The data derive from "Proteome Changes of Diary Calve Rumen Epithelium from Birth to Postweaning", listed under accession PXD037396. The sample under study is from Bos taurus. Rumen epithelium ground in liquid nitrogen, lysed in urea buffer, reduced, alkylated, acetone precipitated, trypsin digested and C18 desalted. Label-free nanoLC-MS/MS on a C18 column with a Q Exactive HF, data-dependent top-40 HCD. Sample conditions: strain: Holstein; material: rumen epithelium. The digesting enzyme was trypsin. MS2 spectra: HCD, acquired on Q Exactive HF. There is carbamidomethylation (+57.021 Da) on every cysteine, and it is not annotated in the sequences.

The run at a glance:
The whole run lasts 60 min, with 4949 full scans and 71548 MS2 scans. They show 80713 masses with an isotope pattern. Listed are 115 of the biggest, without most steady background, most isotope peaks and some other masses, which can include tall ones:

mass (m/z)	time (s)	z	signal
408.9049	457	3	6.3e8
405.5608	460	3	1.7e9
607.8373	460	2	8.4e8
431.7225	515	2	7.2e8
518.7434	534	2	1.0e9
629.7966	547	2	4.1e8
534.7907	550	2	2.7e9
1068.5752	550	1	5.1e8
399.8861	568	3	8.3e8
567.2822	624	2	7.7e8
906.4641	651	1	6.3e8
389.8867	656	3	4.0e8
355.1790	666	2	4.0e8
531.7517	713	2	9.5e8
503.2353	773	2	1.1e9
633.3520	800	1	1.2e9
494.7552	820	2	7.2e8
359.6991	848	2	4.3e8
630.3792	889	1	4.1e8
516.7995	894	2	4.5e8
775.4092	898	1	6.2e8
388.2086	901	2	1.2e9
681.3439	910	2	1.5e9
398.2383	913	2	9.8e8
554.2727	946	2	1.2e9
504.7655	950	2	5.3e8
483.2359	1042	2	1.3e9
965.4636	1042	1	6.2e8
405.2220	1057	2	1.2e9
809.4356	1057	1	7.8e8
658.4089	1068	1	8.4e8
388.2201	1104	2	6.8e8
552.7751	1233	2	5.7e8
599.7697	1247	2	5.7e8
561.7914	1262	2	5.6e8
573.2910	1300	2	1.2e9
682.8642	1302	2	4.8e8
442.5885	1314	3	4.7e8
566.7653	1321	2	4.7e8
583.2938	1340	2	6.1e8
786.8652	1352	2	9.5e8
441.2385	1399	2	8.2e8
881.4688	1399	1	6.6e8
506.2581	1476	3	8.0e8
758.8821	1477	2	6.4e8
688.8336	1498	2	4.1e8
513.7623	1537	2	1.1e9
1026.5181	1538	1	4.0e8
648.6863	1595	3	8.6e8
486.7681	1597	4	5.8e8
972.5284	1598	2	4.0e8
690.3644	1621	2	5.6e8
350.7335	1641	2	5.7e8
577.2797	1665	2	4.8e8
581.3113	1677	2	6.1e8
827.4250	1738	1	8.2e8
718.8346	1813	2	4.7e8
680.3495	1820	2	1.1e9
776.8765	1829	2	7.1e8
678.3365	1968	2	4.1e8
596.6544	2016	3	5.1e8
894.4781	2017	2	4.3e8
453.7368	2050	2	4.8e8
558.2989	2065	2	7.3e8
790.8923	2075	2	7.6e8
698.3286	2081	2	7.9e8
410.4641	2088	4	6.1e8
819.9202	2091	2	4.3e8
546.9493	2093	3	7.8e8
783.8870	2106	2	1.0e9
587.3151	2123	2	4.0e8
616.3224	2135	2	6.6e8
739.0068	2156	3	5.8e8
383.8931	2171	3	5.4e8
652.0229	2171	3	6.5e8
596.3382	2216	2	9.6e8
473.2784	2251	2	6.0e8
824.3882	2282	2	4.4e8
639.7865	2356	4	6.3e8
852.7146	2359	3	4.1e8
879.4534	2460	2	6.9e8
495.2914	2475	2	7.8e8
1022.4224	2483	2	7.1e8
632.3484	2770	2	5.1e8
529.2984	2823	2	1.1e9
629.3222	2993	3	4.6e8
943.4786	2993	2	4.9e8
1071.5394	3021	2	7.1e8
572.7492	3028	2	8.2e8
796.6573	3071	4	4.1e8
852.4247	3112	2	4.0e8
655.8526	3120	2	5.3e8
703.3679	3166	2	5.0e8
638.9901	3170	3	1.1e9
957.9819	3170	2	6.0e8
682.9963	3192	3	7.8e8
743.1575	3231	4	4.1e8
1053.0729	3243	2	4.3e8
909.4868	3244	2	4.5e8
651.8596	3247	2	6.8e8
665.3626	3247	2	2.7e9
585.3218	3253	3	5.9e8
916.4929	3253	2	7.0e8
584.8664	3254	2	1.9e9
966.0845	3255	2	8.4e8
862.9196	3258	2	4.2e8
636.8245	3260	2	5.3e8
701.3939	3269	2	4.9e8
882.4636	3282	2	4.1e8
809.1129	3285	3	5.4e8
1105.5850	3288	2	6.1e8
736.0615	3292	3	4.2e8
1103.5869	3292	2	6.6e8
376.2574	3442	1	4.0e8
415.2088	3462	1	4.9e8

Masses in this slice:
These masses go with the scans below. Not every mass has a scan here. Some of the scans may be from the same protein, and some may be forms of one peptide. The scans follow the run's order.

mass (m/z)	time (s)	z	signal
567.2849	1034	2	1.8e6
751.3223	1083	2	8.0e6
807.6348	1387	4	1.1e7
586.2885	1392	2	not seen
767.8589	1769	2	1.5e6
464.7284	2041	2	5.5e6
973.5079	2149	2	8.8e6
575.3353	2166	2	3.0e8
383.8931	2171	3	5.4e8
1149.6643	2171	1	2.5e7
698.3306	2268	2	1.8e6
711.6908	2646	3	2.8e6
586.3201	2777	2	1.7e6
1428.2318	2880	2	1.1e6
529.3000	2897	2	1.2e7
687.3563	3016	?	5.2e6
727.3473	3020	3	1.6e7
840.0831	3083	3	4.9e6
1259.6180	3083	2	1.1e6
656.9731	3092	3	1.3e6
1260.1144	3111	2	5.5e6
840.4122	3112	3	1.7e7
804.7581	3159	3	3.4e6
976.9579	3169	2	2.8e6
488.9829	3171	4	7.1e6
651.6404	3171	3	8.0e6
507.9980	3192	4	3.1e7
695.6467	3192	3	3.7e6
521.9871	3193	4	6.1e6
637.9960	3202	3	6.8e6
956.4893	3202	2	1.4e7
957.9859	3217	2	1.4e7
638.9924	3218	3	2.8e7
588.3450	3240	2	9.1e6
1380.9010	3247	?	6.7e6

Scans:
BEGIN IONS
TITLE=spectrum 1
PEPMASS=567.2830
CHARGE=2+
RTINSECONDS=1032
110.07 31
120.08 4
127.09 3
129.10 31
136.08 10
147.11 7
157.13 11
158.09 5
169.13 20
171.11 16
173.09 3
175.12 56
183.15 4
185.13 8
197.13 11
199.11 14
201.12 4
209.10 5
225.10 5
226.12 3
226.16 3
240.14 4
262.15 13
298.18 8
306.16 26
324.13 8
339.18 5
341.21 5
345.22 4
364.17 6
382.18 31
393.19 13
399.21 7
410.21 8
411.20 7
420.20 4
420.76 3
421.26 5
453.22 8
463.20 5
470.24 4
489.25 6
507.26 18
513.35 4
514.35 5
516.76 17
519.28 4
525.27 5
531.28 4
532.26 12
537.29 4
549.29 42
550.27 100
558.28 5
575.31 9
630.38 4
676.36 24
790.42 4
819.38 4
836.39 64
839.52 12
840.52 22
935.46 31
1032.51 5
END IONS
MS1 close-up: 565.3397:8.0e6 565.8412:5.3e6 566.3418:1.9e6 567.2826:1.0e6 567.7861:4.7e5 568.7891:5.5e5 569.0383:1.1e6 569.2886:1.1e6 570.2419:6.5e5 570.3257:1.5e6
Top candidate: TPVCTTELGR
Probability correct: 99%
From: Peroxiredoxin-6 (PRDX6, O77834)
Annotation: 836.39 [y7], 175.12 [y1], 935.46 [y8], 676.36 [y6], 516.76 [y9^2], 171.11 [a2], 199.11 [b2], 575.31 [y5], 298.18 [b3], 158.09 [y1-17], 558.28 [precursor-18^2], 1032.51 [y9], 345.22 [y3]

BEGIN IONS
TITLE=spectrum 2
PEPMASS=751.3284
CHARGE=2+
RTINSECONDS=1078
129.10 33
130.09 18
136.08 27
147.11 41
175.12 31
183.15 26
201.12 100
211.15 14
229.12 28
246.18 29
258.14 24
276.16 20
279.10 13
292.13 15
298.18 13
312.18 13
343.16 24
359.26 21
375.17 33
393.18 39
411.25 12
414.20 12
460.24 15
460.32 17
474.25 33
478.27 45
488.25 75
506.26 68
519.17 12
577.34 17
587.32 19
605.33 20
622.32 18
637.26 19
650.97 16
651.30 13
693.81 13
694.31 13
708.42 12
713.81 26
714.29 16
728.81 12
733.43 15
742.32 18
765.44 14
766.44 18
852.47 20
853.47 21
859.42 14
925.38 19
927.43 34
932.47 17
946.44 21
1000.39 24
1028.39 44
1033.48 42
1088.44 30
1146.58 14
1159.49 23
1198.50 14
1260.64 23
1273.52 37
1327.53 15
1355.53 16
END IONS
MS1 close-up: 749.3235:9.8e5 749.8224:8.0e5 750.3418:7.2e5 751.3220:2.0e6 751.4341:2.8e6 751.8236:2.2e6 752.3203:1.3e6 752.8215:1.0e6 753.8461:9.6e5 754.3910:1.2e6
Top candidate: DINAYNGEEPTEK plus a sodium ion in place of a proton (+21.982 Da), site not determined
Probability correct: 90%
From: Peroxiredoxin-6 (PRDX6, O77834)
Annotation: 201.12 [a2], 1028.39 [b9], 147.11 [y1], 1273.52 [y11], 129.10 [y1-18], 474.25 [y4], 1088.44 [y9], 229.12 [b2], 136.08 [immonium Y], 258.14 [y2-18], 343.16 [b3], 1000.39 [a9], 1159.49 [y10], 276.16 [y2], 637.26 [y11^2], 925.38 [y8], 742.32 [precursor-18^2], 130.09 [y1-17], 1355.53 [b12], 1327.53 [a12], 694.31 [y12^2 iso1], 693.81 [y12^2], 414.20 [b4]

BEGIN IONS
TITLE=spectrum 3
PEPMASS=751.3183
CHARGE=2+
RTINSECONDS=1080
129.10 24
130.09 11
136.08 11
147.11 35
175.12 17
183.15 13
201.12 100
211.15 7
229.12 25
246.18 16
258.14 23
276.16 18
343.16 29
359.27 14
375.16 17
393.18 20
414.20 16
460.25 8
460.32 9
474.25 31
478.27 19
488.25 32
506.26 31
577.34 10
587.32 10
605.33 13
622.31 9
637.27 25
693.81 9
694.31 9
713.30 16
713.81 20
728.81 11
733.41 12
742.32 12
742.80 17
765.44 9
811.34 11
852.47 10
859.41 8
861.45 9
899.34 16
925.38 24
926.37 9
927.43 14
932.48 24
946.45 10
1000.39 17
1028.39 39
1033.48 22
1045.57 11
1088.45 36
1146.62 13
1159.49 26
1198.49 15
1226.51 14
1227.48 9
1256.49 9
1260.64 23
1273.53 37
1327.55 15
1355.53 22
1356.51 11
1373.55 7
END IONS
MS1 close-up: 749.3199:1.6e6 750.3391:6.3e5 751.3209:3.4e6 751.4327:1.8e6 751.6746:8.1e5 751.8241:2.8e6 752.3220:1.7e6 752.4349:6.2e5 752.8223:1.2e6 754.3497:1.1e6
Same precursor as scan 2 and at about the same time. A modification may sit on another residue here, which would move the fragments between the two sites. The peaks in common include that scan's y2, y4, y8, y9, y10, y11, y11^2 and y12^2.
Top candidate: DINAYNGEEPTEK with a sodium ion in place of a proton (+21.982 Da); the site is not settled
Probability correct: 90%
From: Peroxiredoxin-6 (PRDX6, O77834)
Annotation: 201.12 [a2], 1028.39 [b9], 1273.53 [y11], 1088.45 [y9], 147.11 [y1], 474.25 [y4], 343.16 [b3], 1159.49 [y10], 229.12 [b2], 637.27 [y11^2], 129.10 [y1-18], 925.38 [y8], 258.14 [y2-18], 1355.53 [b12], 276.16 [y2], 1000.39 [a9], 742.80 [precursor-17^2], 414.20 [b4], 742.32 [precursor-18^2], 130.09 [y1-17], 811.34 [y7], 136.08 [immonium Y], 694.31 [y12^2 iso1], 693.81 [y12^2], 1256.49 [y11-17]

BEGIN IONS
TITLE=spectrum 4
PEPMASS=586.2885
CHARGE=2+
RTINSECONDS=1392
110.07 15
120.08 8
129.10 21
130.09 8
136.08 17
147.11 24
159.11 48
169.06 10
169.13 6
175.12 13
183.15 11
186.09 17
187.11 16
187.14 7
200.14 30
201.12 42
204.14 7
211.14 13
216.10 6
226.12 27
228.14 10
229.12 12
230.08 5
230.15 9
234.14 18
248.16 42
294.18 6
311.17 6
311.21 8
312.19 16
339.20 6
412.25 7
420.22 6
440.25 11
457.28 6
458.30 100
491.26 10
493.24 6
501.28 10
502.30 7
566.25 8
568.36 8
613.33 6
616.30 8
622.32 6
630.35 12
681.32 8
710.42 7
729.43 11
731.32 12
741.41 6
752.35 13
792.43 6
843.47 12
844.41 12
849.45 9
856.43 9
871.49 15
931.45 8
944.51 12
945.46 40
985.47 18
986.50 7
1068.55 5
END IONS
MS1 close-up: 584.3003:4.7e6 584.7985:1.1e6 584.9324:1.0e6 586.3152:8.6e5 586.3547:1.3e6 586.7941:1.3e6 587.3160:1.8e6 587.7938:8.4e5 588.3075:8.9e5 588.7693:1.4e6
Top candidate: SVEDHLAWSK
Probability correct: 99%
From: Peroxiredoxin-6 (PRDX6, O77834)
Annotation: 159.11 [a2], 147.11 [y1], 129.10 [y1-18], 985.47 [y8], 234.14 [y2], 187.11 [b2], 110.07 [immonium H], 752.35 [b7], 491.26 [y4], 856.43 [y7], 681.32 [b6], 130.09 [y1-17], 493.24 [y8^2], 741.41 [y6], 420.22 [y3]

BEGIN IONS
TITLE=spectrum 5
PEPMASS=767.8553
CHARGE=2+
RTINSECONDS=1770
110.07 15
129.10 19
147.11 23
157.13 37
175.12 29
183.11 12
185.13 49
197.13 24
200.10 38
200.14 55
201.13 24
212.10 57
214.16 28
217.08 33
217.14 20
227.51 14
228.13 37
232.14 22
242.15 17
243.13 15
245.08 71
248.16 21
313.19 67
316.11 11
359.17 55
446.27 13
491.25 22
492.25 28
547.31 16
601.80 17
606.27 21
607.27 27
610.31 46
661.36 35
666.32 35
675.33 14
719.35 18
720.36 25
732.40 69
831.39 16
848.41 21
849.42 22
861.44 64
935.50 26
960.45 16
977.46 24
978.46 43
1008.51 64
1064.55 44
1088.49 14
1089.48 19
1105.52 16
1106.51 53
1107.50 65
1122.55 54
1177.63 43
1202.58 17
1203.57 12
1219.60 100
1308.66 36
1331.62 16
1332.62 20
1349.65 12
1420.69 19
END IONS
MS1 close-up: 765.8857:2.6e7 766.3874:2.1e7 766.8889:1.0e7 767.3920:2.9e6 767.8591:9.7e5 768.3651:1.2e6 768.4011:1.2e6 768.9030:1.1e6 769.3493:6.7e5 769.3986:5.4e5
Top candidate: DEAPNFEANTTIGR
Probability correct: 99%
From: Peroxiredoxin-6 (PRDX6, O77834)
Annotation: 1219.60 [y11], 245.08 [b2], 732.40 [y7], 1008.51 [y9], 861.44 [y8], 359.17 [int. PNF], 1122.55 [y10], 610.31 [y11^2], 661.36 [y6], 217.08 [a2], 175.12 [y1], 232.14 [y2], 601.80 [y11-17^2], 1202.58 [y11-17], 1105.52 [y10-17], 547.31 [y5], 446.27 [y4]

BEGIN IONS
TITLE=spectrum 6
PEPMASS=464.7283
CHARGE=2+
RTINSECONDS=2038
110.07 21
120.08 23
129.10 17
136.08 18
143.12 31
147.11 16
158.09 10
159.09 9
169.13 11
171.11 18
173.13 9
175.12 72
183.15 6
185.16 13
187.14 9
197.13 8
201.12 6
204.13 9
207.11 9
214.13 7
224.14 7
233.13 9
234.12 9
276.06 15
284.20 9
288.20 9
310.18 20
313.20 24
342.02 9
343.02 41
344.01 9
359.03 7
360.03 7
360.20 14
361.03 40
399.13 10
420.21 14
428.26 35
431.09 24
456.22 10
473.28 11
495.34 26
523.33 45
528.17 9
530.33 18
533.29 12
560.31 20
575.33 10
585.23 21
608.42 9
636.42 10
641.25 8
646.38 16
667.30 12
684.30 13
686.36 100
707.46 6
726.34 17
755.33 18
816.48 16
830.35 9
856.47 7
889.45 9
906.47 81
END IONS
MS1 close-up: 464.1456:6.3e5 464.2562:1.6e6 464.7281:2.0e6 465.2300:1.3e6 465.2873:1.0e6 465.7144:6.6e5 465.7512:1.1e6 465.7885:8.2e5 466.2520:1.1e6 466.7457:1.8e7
Top candidate: NFDEILR with a sodium ion in place of a proton (+21.982 Da); the site is not settled
Probability correct: 40%
Lower-ranked matches: none of these (prob. 60%)
From: Peroxiredoxin-6 (PRDX6, O77834), if the peptide is right
Annotation: 175.12 [y1], 120.08 [immonium F], 530.33 [y4], 399.13 [b3], 456.22 [precursor-17^2], 158.09 [y1-17], 234.12 [a2], 288.20 [y2], 528.17 [b4], 641.25 [b5]

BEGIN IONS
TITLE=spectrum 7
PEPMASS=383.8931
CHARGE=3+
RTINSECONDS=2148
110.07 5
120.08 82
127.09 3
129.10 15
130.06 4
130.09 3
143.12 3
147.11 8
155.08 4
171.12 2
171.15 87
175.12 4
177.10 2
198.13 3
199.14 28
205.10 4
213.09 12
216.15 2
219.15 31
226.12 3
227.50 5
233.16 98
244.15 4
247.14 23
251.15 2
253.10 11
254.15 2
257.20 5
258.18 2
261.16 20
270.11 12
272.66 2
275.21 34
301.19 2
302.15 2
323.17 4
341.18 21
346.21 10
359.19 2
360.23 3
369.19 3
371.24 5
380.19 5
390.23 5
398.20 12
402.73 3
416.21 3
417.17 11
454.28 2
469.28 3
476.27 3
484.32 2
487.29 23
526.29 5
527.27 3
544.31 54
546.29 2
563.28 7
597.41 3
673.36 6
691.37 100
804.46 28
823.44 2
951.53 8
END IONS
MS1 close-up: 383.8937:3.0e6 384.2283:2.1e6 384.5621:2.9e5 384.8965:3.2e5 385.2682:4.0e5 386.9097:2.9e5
Top candidate: VVFIFGPDKK
Probability correct: 99%
From: Peroxiredoxin-6 (PRDX6, O77834)
Annotation: 691.37 [y6], 233.16 [int. FI-28], 171.15 [a2], 120.08 [immonium F], 544.31 [y5], 275.21 [y2], 219.15 [int. VF-28], 804.46 [y7], 199.14 [b2], 247.14 [int. VF], 487.29 [y4], 341.18 [int. PDK], 261.16 [int. FI], 129.10 [y1-18], 398.20 [int. GPDK], 213.09 [int. PD], 270.11 [int. GPD], 417.17 [int. FGPD], 346.21 [b3], 147.11 [y1], 951.53 [y8], 673.36 [y6-18], 257.20 [y2-18], 526.29 [y5-18], 390.23 [y3], 155.08 [int. GP], 244.15 [y4^2], 205.10 [int. FG], 469.28 [y4-18], 360.23 [int. VFI], 130.09 [y1-17], 127.09 [int. GP-28], 476.27 [y8^2], 402.73 [y7^2], 177.10 [int. FG-28], 302.15 [int. FGP], 272.66 [y5^2], 258.18 [y2-17]

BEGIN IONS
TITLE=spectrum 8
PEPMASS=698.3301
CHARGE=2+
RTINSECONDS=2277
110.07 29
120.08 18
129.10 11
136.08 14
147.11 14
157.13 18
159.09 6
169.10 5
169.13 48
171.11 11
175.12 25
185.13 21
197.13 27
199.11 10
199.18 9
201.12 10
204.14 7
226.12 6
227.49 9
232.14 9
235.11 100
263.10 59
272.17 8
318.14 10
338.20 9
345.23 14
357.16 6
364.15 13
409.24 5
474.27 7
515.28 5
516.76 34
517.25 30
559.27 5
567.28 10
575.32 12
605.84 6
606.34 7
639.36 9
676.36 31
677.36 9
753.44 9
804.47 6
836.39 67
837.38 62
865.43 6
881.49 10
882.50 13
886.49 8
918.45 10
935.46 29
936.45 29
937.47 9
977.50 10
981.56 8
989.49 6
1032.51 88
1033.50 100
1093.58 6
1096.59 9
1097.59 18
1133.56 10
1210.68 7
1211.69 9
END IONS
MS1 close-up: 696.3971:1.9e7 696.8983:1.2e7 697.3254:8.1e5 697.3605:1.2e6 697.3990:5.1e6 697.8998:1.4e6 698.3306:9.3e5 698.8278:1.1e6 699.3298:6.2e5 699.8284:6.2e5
Against scan 1, this peptide measures about 262.09 Da heavier. Shared peaks include scan 1's y1, y3, y5, y6, y7, y8, y9 and y9^2.
Top candidate: DFTPVCTTELGR
Probability correct: 99%
From: Peroxiredoxin-6 (PRDX6, O77834)
Annotation: 235.11 [a2], 1032.51 [y9], 836.39 [y7], 263.10 [b2], 169.13 [int. PV-28], 516.76 [y9^2], 676.36 [y6], 935.46 [y8], 197.13 [int. PV], 175.12 [y1], 120.08 [immonium F], 345.23 [y3], 364.15 [b3], 575.32 [y5], 171.11 [int. LG], 567.28 [y10^2], 199.11 [int. TP], 1133.56 [y10], 232.14 [y2], 474.27 [y4], 357.16 [int. PVC]

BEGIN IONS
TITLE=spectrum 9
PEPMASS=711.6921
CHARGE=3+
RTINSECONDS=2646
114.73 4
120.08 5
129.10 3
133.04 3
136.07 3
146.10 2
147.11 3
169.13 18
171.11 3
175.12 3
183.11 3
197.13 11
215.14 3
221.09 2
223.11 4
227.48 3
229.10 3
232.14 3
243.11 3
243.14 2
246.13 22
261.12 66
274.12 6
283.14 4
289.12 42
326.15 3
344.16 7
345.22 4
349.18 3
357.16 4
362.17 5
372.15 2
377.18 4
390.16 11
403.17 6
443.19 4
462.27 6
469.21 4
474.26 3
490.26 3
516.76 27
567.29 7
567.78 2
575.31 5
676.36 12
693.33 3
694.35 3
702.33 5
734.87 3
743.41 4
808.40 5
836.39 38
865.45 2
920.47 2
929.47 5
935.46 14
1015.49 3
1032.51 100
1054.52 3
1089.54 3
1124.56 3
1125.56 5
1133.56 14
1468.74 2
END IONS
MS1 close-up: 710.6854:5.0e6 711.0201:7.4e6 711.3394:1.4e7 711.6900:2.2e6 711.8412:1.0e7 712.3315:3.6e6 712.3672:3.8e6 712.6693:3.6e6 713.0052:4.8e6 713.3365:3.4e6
Compared with scan 8, this peptide measures about 737.41 Da heavier. Shared peaks include that scan's y5, y6, y7, y8, y9, y9^2, y10 and y10^2.
Top candidate: LFSHPRDFTPVCTTELGR
Probability correct: 99%
From: Peroxiredoxin-6 (PRDX6, O77834)
Annotation: 1032.51 [y9], 836.39 [y7], 516.76 [y9^2], 169.13 [int. PV-28], 1133.56 [y10], 935.46 [y8], 676.36 [y6], 197.13 [int. PV], 567.29 [y10^2], 120.08 [immonium F], 575.31 [y5], 345.22 [y3], 357.16 [int. PVC], 232.14 [y2], 133.04 [immonium C(cam)], 175.12 [y1], 1015.49 [y9-17], 171.11 [int. LG], 474.26 [y4]

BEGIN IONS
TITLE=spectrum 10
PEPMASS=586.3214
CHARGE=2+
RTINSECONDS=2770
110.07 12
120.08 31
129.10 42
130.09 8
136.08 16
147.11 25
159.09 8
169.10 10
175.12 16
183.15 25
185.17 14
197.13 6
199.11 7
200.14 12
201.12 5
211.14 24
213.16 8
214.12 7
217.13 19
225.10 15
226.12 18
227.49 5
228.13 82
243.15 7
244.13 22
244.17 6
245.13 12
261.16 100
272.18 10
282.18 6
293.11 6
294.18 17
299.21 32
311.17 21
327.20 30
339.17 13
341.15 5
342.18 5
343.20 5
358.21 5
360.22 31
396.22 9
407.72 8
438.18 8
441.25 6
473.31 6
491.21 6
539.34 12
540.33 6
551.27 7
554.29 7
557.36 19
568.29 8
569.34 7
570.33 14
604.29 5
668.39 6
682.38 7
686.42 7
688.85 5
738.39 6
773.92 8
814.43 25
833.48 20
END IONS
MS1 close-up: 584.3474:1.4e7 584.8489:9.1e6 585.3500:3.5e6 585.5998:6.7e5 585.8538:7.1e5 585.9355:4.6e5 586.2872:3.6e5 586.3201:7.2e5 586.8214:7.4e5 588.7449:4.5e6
Top candidate: LPFPIIDDKN
Probability correct: 98%
From: Peroxiredoxin-6 (PRDX6, O77834)
Annotation: 261.16 [y2], 120.08 [immonium F], 814.43 [y7], 183.15 [a2], 211.14 [b2], 244.13 [y2-17], 407.72 [y7^2], 682.38 [int. PIIDDK], 243.15 [y2-18], 491.21 [y4], 358.21 [b3], 604.29 [y5]

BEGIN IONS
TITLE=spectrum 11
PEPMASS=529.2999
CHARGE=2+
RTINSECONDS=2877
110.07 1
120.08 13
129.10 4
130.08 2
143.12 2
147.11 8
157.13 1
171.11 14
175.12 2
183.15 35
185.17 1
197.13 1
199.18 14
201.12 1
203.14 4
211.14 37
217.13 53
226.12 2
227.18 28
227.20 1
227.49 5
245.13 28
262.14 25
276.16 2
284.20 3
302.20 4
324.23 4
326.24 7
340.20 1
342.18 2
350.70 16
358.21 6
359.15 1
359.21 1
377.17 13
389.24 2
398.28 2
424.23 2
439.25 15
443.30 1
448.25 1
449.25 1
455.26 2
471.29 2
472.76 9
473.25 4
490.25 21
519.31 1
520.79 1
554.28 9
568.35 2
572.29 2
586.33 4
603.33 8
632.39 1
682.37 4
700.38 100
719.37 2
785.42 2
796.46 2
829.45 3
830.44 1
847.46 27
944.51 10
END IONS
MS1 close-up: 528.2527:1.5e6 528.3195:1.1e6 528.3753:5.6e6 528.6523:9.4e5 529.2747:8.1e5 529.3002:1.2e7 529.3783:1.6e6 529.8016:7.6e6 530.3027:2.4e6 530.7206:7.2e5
Relative to scan 10, this peptide measures about 114.04 Da lighter. Recurring here: scan 10's b2 and b3. Shifted by that mass, divided by the ion's charge: that scan's y2 to 147.11 (y1 here), y4 to 377.17 (y3 here), y5 to 490.25 (y4 here), y7 to 700.38 (y6 here), y7^2 to 350.70 (y6^2 here).
Top candidate: LPFPIIDDK
Probability correct: 99%
From: Peroxiredoxin-6 (PRDX6, O77834)
Annotation: 700.38 [y6], 217.13 [int. PF-28], 211.14 [b2], 183.15 [a2], 227.18 [int. II], 245.13 [int. PF], 847.46 [y7], 262.14 [y2], 490.25 [y4], 350.70 [y6^2], 439.25 [int. PIID], 199.18 [int. II-28], 120.08 [immonium F], 377.17 [y3], 944.51 [y8], 554.28 [int. PIIDD], 472.76 [y8^2], 147.11 [y1], 603.33 [y5], 358.21 [b3], 324.23 [int. PII], 129.10 [y1-18], 682.37 [y6-18], 829.45 [y7-18], 455.26 [b4], 130.08 [y1-17], 568.35 [b5], 471.29 [int. FPII], 424.23 [y7^2], 342.18 [y6-17^2], 796.46 [b7], 359.15 [y3-18], 830.44 [y7-17], 340.20 [b3-18], 520.79 [precursor-17^2]

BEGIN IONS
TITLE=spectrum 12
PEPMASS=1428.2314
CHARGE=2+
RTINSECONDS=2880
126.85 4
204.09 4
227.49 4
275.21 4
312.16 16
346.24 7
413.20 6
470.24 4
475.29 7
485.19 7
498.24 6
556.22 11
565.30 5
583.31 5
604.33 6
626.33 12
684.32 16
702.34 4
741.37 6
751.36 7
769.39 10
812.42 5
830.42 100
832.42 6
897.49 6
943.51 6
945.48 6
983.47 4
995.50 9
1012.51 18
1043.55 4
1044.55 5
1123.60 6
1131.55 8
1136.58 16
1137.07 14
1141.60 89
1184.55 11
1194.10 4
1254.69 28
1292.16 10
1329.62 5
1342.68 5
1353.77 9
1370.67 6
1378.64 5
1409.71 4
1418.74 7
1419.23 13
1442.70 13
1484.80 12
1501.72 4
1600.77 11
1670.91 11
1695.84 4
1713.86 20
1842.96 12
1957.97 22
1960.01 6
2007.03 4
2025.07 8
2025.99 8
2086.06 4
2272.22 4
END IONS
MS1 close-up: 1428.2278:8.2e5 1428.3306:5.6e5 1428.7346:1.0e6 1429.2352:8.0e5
Top candidate: VATPVDWKNGDSVM[+15.9949]VLPTVPEEEAKK
Probability correct: 90%
From: a variant or close relative of Peroxiredoxin-6 (PRDX6, O77834)
Annotation: 830.42 [y7], 684.32 [int. PEEEAK], 312.16 [int. PVD], 1137.07 [y20^2], 1419.23 [precursor-18^2], 626.33 [int. PVDWK], 556.22 [int. PEEEA], 769.39 [b7], 2025.99 [b19], 485.19 [int. PEEE], 751.36 [b7-18], 346.24 [y3], 475.29 [y4], 498.24 [int. PVDW], 604.33 [y5], 413.20 [int. TPVD], 897.49 [b8], 812.42 [y7-18], 565.30 [b6-18], 583.31 [b6], 275.21 [y2]

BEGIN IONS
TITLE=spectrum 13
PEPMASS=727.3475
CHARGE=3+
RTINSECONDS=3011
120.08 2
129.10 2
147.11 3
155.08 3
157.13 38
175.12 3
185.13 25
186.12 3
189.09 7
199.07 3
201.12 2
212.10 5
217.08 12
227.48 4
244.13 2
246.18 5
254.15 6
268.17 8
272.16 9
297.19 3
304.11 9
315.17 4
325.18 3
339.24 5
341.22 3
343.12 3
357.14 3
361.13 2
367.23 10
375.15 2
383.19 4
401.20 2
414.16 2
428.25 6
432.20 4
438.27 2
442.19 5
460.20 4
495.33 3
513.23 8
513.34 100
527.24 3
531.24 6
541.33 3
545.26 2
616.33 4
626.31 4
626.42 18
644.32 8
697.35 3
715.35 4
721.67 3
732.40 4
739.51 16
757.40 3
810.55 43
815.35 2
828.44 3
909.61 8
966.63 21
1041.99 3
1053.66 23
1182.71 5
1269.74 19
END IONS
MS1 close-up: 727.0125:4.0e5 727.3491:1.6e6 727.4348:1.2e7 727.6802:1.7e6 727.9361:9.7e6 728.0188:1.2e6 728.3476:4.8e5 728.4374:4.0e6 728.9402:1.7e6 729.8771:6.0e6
Top candidate: PGGLLLGDEAPNFEANTTIGR plus a calcium ion in place of two protons (+37.947 Da), site not determined
Probability correct: 40%
Lower-ranked matches: none of these (prob. 60%)
From: Peroxiredoxin-6 (PRDX6, O77834), if the peptide is right
Annotation: 212.10 [b3], 732.40 [y7], 325.18 [b4], 155.08 [b2], 297.19 [a4], 721.67 [precursor-17^3], 1041.99 [y20^2], 175.12 [y1], 438.27 [b5], 815.35 [y15^2], 120.08 [immonium F]

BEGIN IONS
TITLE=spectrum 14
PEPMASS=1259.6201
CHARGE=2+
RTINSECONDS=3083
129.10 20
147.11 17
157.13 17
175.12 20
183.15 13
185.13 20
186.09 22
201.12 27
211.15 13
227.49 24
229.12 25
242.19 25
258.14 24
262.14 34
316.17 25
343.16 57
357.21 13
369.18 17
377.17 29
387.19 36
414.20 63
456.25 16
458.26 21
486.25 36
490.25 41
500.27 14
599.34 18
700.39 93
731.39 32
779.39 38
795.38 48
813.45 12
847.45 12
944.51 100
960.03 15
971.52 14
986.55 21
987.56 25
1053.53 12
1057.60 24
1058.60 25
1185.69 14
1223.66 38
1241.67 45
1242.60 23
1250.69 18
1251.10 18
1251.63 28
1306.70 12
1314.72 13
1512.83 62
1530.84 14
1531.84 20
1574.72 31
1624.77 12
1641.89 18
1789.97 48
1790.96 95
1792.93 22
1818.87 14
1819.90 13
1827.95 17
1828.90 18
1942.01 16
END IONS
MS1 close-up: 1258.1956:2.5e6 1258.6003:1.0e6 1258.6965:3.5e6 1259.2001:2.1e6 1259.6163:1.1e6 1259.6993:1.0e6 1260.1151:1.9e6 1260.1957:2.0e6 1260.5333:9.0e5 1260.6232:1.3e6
Compared with scan 11, this peptide measures about 1460.64 Da heavier. Recurring here: scan 11's y1, y2, y3, y4, y6, y7 and y8. Moved by the same mass: that scan's b3 to 1818.87 (b16 here).
Top candidate: DINAYNGEEPTEKLPFPIIDDK
Probability correct: 99%
From: Peroxiredoxin-6 (PRDX6, O77834)
Annotation: 944.51 [y8], 700.39 [y6], 414.20 [b4], 1512.83 [y13], 343.16 [b3], 490.25 [y4], 262.14 [y2], 1574.72 [b14], 377.17 [y3], 201.12 [a2], 1058.60 [y9 iso1], 229.12 [b2], 242.19 [int. KL], 258.14 [int. EK], 1057.60 [y9], 186.09 [int. NA], 129.10 [y1-18], 1251.10 [precursor-17^2], 1641.89 [y14], 1827.95 [y16], 147.11 [y1], 1942.01 [y17], 1185.69 [y10], 1818.87 [b16], 211.15 [int. LP], 1314.72 [y11], 183.15 [int. LP-28], 847.45 [y7]

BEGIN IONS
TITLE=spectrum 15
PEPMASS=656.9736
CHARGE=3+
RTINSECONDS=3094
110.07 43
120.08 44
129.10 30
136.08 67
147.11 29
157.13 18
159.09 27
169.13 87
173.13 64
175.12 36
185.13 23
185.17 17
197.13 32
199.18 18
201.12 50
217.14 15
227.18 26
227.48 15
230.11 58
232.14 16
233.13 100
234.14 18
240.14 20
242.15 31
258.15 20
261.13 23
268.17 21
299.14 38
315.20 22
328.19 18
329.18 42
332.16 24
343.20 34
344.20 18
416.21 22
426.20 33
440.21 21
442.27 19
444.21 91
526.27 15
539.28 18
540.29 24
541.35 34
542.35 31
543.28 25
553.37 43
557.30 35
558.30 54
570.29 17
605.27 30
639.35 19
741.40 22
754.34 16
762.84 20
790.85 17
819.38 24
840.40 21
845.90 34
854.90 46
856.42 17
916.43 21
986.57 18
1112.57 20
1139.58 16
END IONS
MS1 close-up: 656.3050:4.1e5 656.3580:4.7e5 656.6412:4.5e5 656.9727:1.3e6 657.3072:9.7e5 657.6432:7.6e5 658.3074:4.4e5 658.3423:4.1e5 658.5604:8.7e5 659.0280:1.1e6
Compared with scan 4, the neutral mass is about 797.34 Da heavier. Shared peaks include that scan's y1, y2, y6 and y7.
Top candidate: M[+15.9949]IALSIDSVEDHLAWSK with a calcium ion in place of two protons (+37.947 Da) (unlocalised)
Probability correct: 90%
From: Peroxiredoxin-6 (PRDX6, O77834)
Annotation: 233.13 [a2], 854.90 [y15^2], 110.07 [immonium H], 845.90 [y15-18^2], 197.13 [b2-64], 605.27 [y10^2], 129.10 [y1-18], 147.11 [y1], 159.09 [immonium W], 819.38 [y14^2], 332.16 [b3], 261.13 [b2], 741.40 [y6], 268.17 [b3-64], 762.84 [y13^2], 234.14 [y2], 856.42 [y7]

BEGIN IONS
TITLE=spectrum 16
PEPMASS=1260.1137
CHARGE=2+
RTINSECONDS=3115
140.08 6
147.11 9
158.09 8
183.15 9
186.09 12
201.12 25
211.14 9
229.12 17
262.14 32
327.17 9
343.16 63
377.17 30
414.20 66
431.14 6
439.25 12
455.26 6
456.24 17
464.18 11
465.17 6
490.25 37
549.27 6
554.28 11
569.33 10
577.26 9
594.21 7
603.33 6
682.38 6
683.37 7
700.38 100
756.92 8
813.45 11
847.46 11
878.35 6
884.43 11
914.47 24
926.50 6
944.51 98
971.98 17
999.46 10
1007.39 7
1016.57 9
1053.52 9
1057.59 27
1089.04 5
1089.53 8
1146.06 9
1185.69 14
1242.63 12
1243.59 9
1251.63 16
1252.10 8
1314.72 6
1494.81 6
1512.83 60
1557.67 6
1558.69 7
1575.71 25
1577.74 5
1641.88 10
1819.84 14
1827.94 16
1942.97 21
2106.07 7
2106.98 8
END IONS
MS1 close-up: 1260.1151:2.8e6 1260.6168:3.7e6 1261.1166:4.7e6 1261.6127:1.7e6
Compared with scan 14, the neutral mass is about 0.99 Da heavier. The peaks in common include that scan's y7, y8, y9, y10, y11, y13, y14 and y16. Shifted by that mass: scan 14's b14 to 1575.71, b16 to 1819.84, y17 to 1942.97.
Top candidate: DINAYN[+0.9840]GEEPTEKLPFPIIDDK
Probability correct: 99%
From: Peroxiredoxin-6 (PRDX6, O77834)
Annotation: 700.38 [y6], 944.51 [y8], 414.20 [b4], 343.16 [b3], 1512.83 [y13], 490.25 [y4], 262.14 [y2], 377.17 [y3], 1057.59 [y9], 1575.71 [b14], 201.12 [a2], 914.47 [y16^2], 1942.97 [y17], 971.98 [y17^2], 456.24 [int. PTEK], 229.12 [b2], 1827.94 [y16], 1819.84 [b16], 1185.69 [y10], 186.09 [int. NA], 439.25 [int. PIID], 554.28 [int. PIIDD], 847.46 [y7], 464.18 [int. NAYN[+0.9840]], 1641.88 [y14], 569.33 [int. PTEKL], 577.26 [b5], 1053.52 [y18^2], 1146.06 [y20^2], 211.14 [int. LP], 147.11 [y1], 183.15 [int. LP-28], 158.09 [int. NA-28], 1089.53 [y19^2 iso1], 756.92 [y13^2], 1007.39 [b9], 683.37 [int. PFPIID], 1558.69 [b14-17], 1494.81 [y13-18], 455.26 [int. LPFP], 878.35 [b8], 682.38 [y6-18], 926.50 [y8-18], 549.27 [a5], 1314.72 [y11], 431.14 [int. N[+0.9840]GEE], 603.33 [y5], 1089.04 [y19^2]

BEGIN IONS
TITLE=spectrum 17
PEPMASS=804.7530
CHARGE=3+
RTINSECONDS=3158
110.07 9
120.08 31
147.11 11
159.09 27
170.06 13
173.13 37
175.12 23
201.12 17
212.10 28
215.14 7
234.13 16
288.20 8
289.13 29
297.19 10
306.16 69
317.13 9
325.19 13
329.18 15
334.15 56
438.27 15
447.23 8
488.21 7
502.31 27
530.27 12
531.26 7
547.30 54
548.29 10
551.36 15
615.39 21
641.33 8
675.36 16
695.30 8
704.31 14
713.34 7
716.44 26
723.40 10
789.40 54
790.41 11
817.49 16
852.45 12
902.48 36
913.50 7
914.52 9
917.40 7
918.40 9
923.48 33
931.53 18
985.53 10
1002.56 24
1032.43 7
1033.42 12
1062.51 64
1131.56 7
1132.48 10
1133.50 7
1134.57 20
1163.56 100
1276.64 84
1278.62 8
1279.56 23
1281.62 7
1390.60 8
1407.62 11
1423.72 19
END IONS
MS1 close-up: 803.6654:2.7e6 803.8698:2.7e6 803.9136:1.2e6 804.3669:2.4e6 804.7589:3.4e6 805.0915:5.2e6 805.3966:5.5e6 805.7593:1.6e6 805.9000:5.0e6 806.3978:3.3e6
Top candidate: PGGLLLGDEAPNFEANTTIGR[+0.9840]IR
Probability correct: 90%
From: Peroxiredoxin-6 (PRDX6, O77834)
Annotation: 923.48 [b10], 120.08 [immonium F], 212.10 [b3], 502.31 [y4], 716.44 [y6], 1002.56 [y9], 175.12 [y1], 615.39 [y5], 1134.57 [b12], 931.53 [y8], 817.49 [y7], 438.27 [b5], 551.36 [b6], 325.19 [b4], 852.45 [b9], 985.53 [y9-17], 723.40 [b8], 297.19 [a4], 914.52 [y8-17], 288.20 [y2], 488.21 [int. PNFE]

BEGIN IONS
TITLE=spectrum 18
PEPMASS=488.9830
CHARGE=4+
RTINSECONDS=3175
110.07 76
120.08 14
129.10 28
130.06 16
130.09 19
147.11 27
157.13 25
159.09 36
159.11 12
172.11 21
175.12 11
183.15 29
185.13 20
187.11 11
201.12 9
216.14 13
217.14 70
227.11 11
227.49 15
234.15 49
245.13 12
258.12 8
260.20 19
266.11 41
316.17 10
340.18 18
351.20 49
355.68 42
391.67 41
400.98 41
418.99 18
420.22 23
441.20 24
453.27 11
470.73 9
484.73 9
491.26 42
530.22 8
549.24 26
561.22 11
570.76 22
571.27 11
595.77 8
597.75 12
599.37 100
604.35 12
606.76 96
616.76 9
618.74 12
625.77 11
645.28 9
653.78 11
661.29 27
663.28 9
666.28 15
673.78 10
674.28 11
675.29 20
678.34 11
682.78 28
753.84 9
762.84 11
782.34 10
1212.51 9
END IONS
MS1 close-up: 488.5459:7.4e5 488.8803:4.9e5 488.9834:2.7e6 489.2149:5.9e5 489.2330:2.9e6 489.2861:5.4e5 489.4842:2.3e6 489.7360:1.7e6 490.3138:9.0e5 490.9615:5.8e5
Against scan 15, this peptide measures about 16.00 Da lighter. Recurring here: that scan's y1, y2 and y13^2. Moved by the same mass: scan 15's b2 to 245.13, b3 to 316.17.
Top candidate: MIALSIDSVEDHLAWSK plus a calcium ion in place of two protons (+37.947 Da), site not determined
Probability correct: 90%
From: Peroxiredoxin-6 (PRDX6, O77834)
Annotation: 110.07 [immonium H], 217.14 [a2], 234.15 [y2], 491.26 [y4], 159.09 [immonium W], 129.10 [y1-18], 147.11 [y1], 420.22 [y3], 675.29 [b12^2], 130.09 [y1-17], 666.28 [b12-18^2], 216.14 [y2-18], 604.35 [y5], 245.13 [b2], 653.78 [y11-18^2], 762.84 [y13^2], 782.34 [b7], 316.17 [b3], 1212.51 [b11], 484.73 [precursor-17^4], 753.84 [y13-18^2]

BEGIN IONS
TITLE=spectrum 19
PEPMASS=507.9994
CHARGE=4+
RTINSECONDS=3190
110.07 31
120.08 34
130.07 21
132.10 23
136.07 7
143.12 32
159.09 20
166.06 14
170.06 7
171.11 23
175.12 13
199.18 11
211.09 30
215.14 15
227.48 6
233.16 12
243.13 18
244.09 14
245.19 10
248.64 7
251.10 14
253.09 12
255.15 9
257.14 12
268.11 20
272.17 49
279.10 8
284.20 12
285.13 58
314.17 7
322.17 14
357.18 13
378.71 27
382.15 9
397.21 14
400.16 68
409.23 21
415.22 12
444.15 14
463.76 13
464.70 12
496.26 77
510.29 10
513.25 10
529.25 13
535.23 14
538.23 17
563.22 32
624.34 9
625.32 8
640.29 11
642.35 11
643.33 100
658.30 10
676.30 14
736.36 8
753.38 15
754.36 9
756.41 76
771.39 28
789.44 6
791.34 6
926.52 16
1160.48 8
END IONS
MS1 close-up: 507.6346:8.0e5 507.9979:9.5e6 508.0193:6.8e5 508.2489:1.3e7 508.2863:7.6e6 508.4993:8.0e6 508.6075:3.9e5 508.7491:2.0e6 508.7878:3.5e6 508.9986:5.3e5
Top candidate: FHDYLGD[-18.0106]SWGILFSHPR
Probability correct: 45%
Lower-ranked matches: FHDYLGDS[-18.0106]WGILFSHPR (prob. 40%); none of these (prob. 15%)
Too few site-determining ions to place the modification firmly.
From: Peroxiredoxin-6 (PRDX6, O77834)
Annotation under the best match: 643.33 [y5], 496.26 [y4], 756.41 [y6], 400.16 [b3], 285.13 [b2], 272.17 [y2], 120.08 [immonium F], 143.12 [int. LG-28], 563.22 [b4], 110.07 [immonium H], 378.71 [y6^2], 171.11 [int. LG], 409.23 [y3], 159.09 [immonium W], 926.52 [y8], 251.10 [int. DY-28], 676.30 [b5], 535.23 [a4], 322.17 [y5^2], 463.76 [y8^2], 175.12 [y1], 253.09 [int. HD], 257.14 [a2], 284.20 [int. GIL], 658.30 [b5-18], 255.15 [y2-17], 382.15 [b3-18], 625.32 [y5-18], 1160.48 [b10], 279.10 [int. DY], 136.07 [immonium Y], 248.64 [y4^2]

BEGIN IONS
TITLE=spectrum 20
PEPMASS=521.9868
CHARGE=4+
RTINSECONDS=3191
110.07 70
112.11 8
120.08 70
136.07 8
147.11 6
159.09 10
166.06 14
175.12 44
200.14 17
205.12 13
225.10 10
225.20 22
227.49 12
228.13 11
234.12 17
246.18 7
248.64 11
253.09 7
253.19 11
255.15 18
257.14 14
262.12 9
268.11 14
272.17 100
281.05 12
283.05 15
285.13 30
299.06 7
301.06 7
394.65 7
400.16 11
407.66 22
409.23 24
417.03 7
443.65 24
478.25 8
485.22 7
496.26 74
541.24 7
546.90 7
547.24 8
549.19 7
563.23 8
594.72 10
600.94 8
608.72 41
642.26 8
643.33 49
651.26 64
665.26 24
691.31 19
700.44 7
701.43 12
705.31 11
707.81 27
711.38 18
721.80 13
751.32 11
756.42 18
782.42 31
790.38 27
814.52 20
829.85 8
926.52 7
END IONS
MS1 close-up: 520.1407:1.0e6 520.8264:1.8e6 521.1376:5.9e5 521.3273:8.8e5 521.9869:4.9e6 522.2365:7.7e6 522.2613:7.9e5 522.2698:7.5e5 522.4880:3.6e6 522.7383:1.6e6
Top candidate: FHDYLGDSWGILFSHPR with a calcium ion in place of two protons (+37.947 Da); the site is not settled
Probability correct: 90%
From: Peroxiredoxin-6 (PRDX6, O77834)
Annotation: 272.17 [y2], 496.26 [y4], 120.08 [immonium F], 110.07 [immonium H], 643.33 [y5], 175.12 [y1], 608.72 [b10^2], 285.13 [b2], 665.26 [b11^2], 443.65 [b7^2], 409.23 [y3], 756.42 [y6], 255.15 [y2-17], 257.14 [a2], 205.12 [y3^2], 721.80 [b12^2], 400.16 [b3], 705.31 [y12^2], 248.64 [y4^2], 159.09 [immonium W], 225.10 [int. SH], 563.23 [b4], 136.07 [immonium Y], 829.85 [b14-18^2], 478.25 [y4-18], 600.94 [y15^3], 485.22 [y16^4], 926.52 [y8], 253.09 [int. HD]

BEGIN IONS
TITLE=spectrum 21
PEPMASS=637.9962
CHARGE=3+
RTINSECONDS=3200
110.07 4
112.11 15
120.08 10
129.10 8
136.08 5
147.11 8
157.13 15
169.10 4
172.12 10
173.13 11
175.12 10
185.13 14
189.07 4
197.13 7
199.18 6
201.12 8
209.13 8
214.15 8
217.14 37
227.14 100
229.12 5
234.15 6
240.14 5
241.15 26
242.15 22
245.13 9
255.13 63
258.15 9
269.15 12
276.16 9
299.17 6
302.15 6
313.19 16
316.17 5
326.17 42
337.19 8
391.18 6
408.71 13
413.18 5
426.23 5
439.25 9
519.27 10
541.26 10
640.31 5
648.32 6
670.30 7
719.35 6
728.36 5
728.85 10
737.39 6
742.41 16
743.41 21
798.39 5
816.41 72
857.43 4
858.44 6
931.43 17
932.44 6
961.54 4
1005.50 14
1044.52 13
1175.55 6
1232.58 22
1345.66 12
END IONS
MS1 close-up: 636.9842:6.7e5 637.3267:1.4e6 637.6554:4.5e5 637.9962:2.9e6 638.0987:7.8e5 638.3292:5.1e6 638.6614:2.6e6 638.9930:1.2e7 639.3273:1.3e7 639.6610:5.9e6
Top candidate: [+26.0157]-DLAIQLGMLDPAEKDEK
Probability correct: 85%
Lower-ranked matches: none of these (prob. 15%)
From: Peroxiredoxin-6 (PRDX6, O77834)
Annotation: 227.14 [a2], 816.41 [y7], 255.13 [b2], 326.17 [b3], 217.14 [int. ML-28], 1232.58 [y11], 242.15 [int. IQ], 931.43 [y8], 313.19 [int. AIQ], 157.13 [int. LA-28], 185.13 [int. LA], 1044.52 [y9], 408.71 [y7^2], 1345.66 [y12], 519.27 [y4], 728.85 [y13-17^2], 541.26 [int. PAEKD], 245.13 [int. ML], 439.25 [b4], 258.15 [y2-18], 276.16 [y2], 214.15 [int. IQ-28], 147.11 [y1], 201.12 [int. LD-28], 129.10 [y1-18], 670.30 [int. PAEKDE], 719.35 [y6], 648.32 [y5], 302.15 [int. LGM], 1175.55 [y10], 391.18 [y3], 229.12 [int. LD], 728.36 [y13-18^2], 798.39 [y7-18], 189.07 [int. GM], 169.10 [int. PA]

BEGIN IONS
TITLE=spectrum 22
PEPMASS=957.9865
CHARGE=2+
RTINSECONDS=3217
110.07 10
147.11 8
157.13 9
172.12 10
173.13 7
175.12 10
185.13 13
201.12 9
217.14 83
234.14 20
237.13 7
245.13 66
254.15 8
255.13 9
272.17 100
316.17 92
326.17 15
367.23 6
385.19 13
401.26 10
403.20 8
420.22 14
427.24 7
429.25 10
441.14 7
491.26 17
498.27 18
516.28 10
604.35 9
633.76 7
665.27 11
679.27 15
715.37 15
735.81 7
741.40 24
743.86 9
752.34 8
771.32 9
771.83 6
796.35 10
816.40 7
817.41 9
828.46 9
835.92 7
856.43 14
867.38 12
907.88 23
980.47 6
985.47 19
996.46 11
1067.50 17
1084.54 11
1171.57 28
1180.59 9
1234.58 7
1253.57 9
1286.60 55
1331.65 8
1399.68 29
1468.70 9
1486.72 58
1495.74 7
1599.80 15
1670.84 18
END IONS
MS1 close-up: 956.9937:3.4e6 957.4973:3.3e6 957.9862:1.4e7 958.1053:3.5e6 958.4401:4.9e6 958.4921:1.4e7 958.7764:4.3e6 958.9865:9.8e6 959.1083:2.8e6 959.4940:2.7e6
Against scan 18, the neutral mass is about 37.94 Da lighter. Recurring here: scan 18's b2, b3, y1, y2, y3, y4 and y5. Shifted by that mass, divided by the ion's charge: scan 18's y13^2 to 743.86.
Top candidate: MIALSIDSVEDHLAWSK
Probability correct: 99%
From: Peroxiredoxin-6 (PRDX6, O77834)
Annotation: 316.17 [b3], 217.14 [a2], 245.13 [b2], 1486.72 [y13], 1286.60 [y11], 1399.68 [y12], 1171.57 [y10], 741.40 [y6], 234.14 [y2], 985.47 [y8], 1670.84 [y15], 498.27 [b5-18], 491.26 [y4], 1599.80 [y14], 420.22 [y3], 856.43 [y7], 185.13 [int. IA], 1084.54 [y9], 110.07 [immonium H], 401.26 [a4], 429.25 [b4], 516.28 [b5], 743.86 [y13^2], 604.35 [y5], 157.13 [int. IA-28], 201.12 [int. LS], 1468.70 [y13-18], 403.20 [y3-17], 147.11 [y1], 1495.74 [b14], 835.92 [y15^2], 173.13 [int. LS-28]

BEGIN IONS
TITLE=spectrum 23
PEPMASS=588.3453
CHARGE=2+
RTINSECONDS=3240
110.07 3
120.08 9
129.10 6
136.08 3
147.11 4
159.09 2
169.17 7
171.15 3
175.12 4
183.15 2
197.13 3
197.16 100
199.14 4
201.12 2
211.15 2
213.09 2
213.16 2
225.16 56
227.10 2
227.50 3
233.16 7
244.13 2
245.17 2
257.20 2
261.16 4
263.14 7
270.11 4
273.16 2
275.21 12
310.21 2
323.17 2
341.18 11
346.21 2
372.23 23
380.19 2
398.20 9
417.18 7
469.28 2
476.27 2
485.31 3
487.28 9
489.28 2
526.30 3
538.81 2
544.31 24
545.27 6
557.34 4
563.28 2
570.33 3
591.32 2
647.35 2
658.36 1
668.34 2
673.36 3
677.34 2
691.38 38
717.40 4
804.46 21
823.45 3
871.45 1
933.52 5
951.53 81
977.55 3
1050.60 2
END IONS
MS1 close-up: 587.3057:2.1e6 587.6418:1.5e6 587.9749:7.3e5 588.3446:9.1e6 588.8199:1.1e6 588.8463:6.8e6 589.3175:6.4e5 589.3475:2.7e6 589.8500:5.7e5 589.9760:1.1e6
Relative to scan 7, the neutral mass is about 26.02 Da heavier. The peaks in common include scan 7's y1, y2, y4, y5, y6, y7, y8 and y8^2. Moved by the same mass: scan 7's b2 to 225.16, b3 to 372.23.
Top candidate: [+26.0157]-VVFIFGPDKK
Probability correct: 80%
Lower-ranked matches: none of these (prob. 20%)
From: Peroxiredoxin-6 (PRDX6, O77834), if the peptide is right
Annotation: 197.16 [a2], 951.53 [y8], 225.16 [b2], 691.38 [y6], 544.31 [y5], 372.23 [b3], 804.46 [y7], 275.21 [y2], 341.18 [int. PDK], 487.28 [y4], 398.20 [int. GPDK], 120.08 [immonium F], 417.18 [int. FGPD], 233.16 [int. FI-28], 129.10 [y1-18], 933.52 [y8-18], 270.11 [int. GPD], 261.16 [int. FI], 147.11 [y1], 485.31 [b4], 673.36 [y6-18], 526.30 [y5-18], 476.27 [y8^2], 257.20 [y2-18], 1050.60 [y9]

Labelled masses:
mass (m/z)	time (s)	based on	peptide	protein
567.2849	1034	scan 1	TPVCTTELGR	PRDX6
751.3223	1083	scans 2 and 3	DINAYNGEEPTEK and a sodium ion in place of a proton (+21.982 Da), position not fixed by the fragments	PRDX6
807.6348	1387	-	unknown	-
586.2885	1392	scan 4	SVEDHLAWSK	PRDX6
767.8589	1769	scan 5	DEAPNFEANTTIGR	PRDX6
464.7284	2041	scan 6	NFDEILR and a sodium ion in place of a proton (+21.982 Da), position not fixed by the fragments (only a guess)	PRDX6, if the peptide is right
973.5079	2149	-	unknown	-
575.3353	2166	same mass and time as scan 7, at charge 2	VVFIFGPDKK	PRDX6
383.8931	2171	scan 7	VVFIFGPDKK	PRDX6
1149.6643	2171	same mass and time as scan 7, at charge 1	VVFIFGPDKK	PRDX6
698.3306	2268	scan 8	DFTPVCTTELGR	PRDX6
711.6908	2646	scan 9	LFSHPRDFTPVCTTELGR	PRDX6
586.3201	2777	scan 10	LPFPIIDDKN	PRDX6
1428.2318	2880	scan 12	VATPVDWKNGDSVM[+15.9949]VLPTVPEEEAKK	a variant or close relative of PRDX6
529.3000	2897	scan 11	LPFPIIDDK	PRDX6
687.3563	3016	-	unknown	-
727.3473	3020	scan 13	PGGLLLGDEAPNFEANTTIGR and a calcium ion in place of two protons (+37.947 Da), position not fixed by the fragments (only a guess)	PRDX6, if the peptide is right
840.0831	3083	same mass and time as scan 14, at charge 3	DINAYNGEEPTEKLPFPIIDDK	PRDX6
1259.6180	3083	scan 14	DINAYNGEEPTEKLPFPIIDDK	PRDX6
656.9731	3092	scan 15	M[+15.9949]IALSIDSVEDHLAWSK with a calcium ion in place of two protons (+37.947 Da) (unlocalised)	PRDX6
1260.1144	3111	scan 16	DINAYN[+0.9840]GEEPTEKLPFPIIDDK	PRDX6
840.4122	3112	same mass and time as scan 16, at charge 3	DINAYN[+0.9840]GEEPTEKLPFPIIDDK	PRDX6
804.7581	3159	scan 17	PGGLLLGDEAPNFEANTTIGR[+0.9840]IR	PRDX6
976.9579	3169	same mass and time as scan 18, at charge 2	MIALSIDSVEDHLAWSK with a calcium ion in place of two protons (+37.947 Da) (unlocalised)	PRDX6
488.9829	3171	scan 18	MIALSIDSVEDHLAWSK plus a calcium ion in place of two protons (+37.947 Da), site not determined	PRDX6
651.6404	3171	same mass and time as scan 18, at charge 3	MIALSIDSVEDHLAWSK and a calcium ion in place of two protons (+37.947 Da), position not fixed by the fragments	PRDX6
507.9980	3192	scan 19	FHDYLGD[-18.0106]SWGILFSHPR (site uncertain)	PRDX6
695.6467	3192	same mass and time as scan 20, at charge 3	FHDYLGDSWGILFSHPR + a calcium ion in place of two protons (+37.947 Da) (site open)	PRDX6
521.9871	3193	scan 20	FHDYLGDSWGILFSHPR, carrying a calcium ion in place of two protons (+37.947 Da) at an undetermined site	PRDX6
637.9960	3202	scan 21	[+26.0157]-DLAIQLGMLDPAEKDEK	PRDX6
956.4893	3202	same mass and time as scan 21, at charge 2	[+26.0157]-DLAIQLGMLDPAEKDEK	PRDX6
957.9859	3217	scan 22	MIALSIDSVEDHLAWSK	PRDX6
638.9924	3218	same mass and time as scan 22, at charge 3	MIALSIDSVEDHLAWSK	PRDX6
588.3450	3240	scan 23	[+26.0157]-VVFIFGPDKK (uncertain)	PRDX6, if the peptide is right
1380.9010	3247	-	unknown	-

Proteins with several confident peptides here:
- Scans 1, 2, 3, 4, 5, 7, 8, 9, 10, 11, 12, 14, 15, 16, 17, 18, 19, 20, 21 and 22: 15 peptides of Peroxiredoxin-6 (PRDX6, O77834) or of its close relatives. Scans 6, 13 and 23 may belong here too.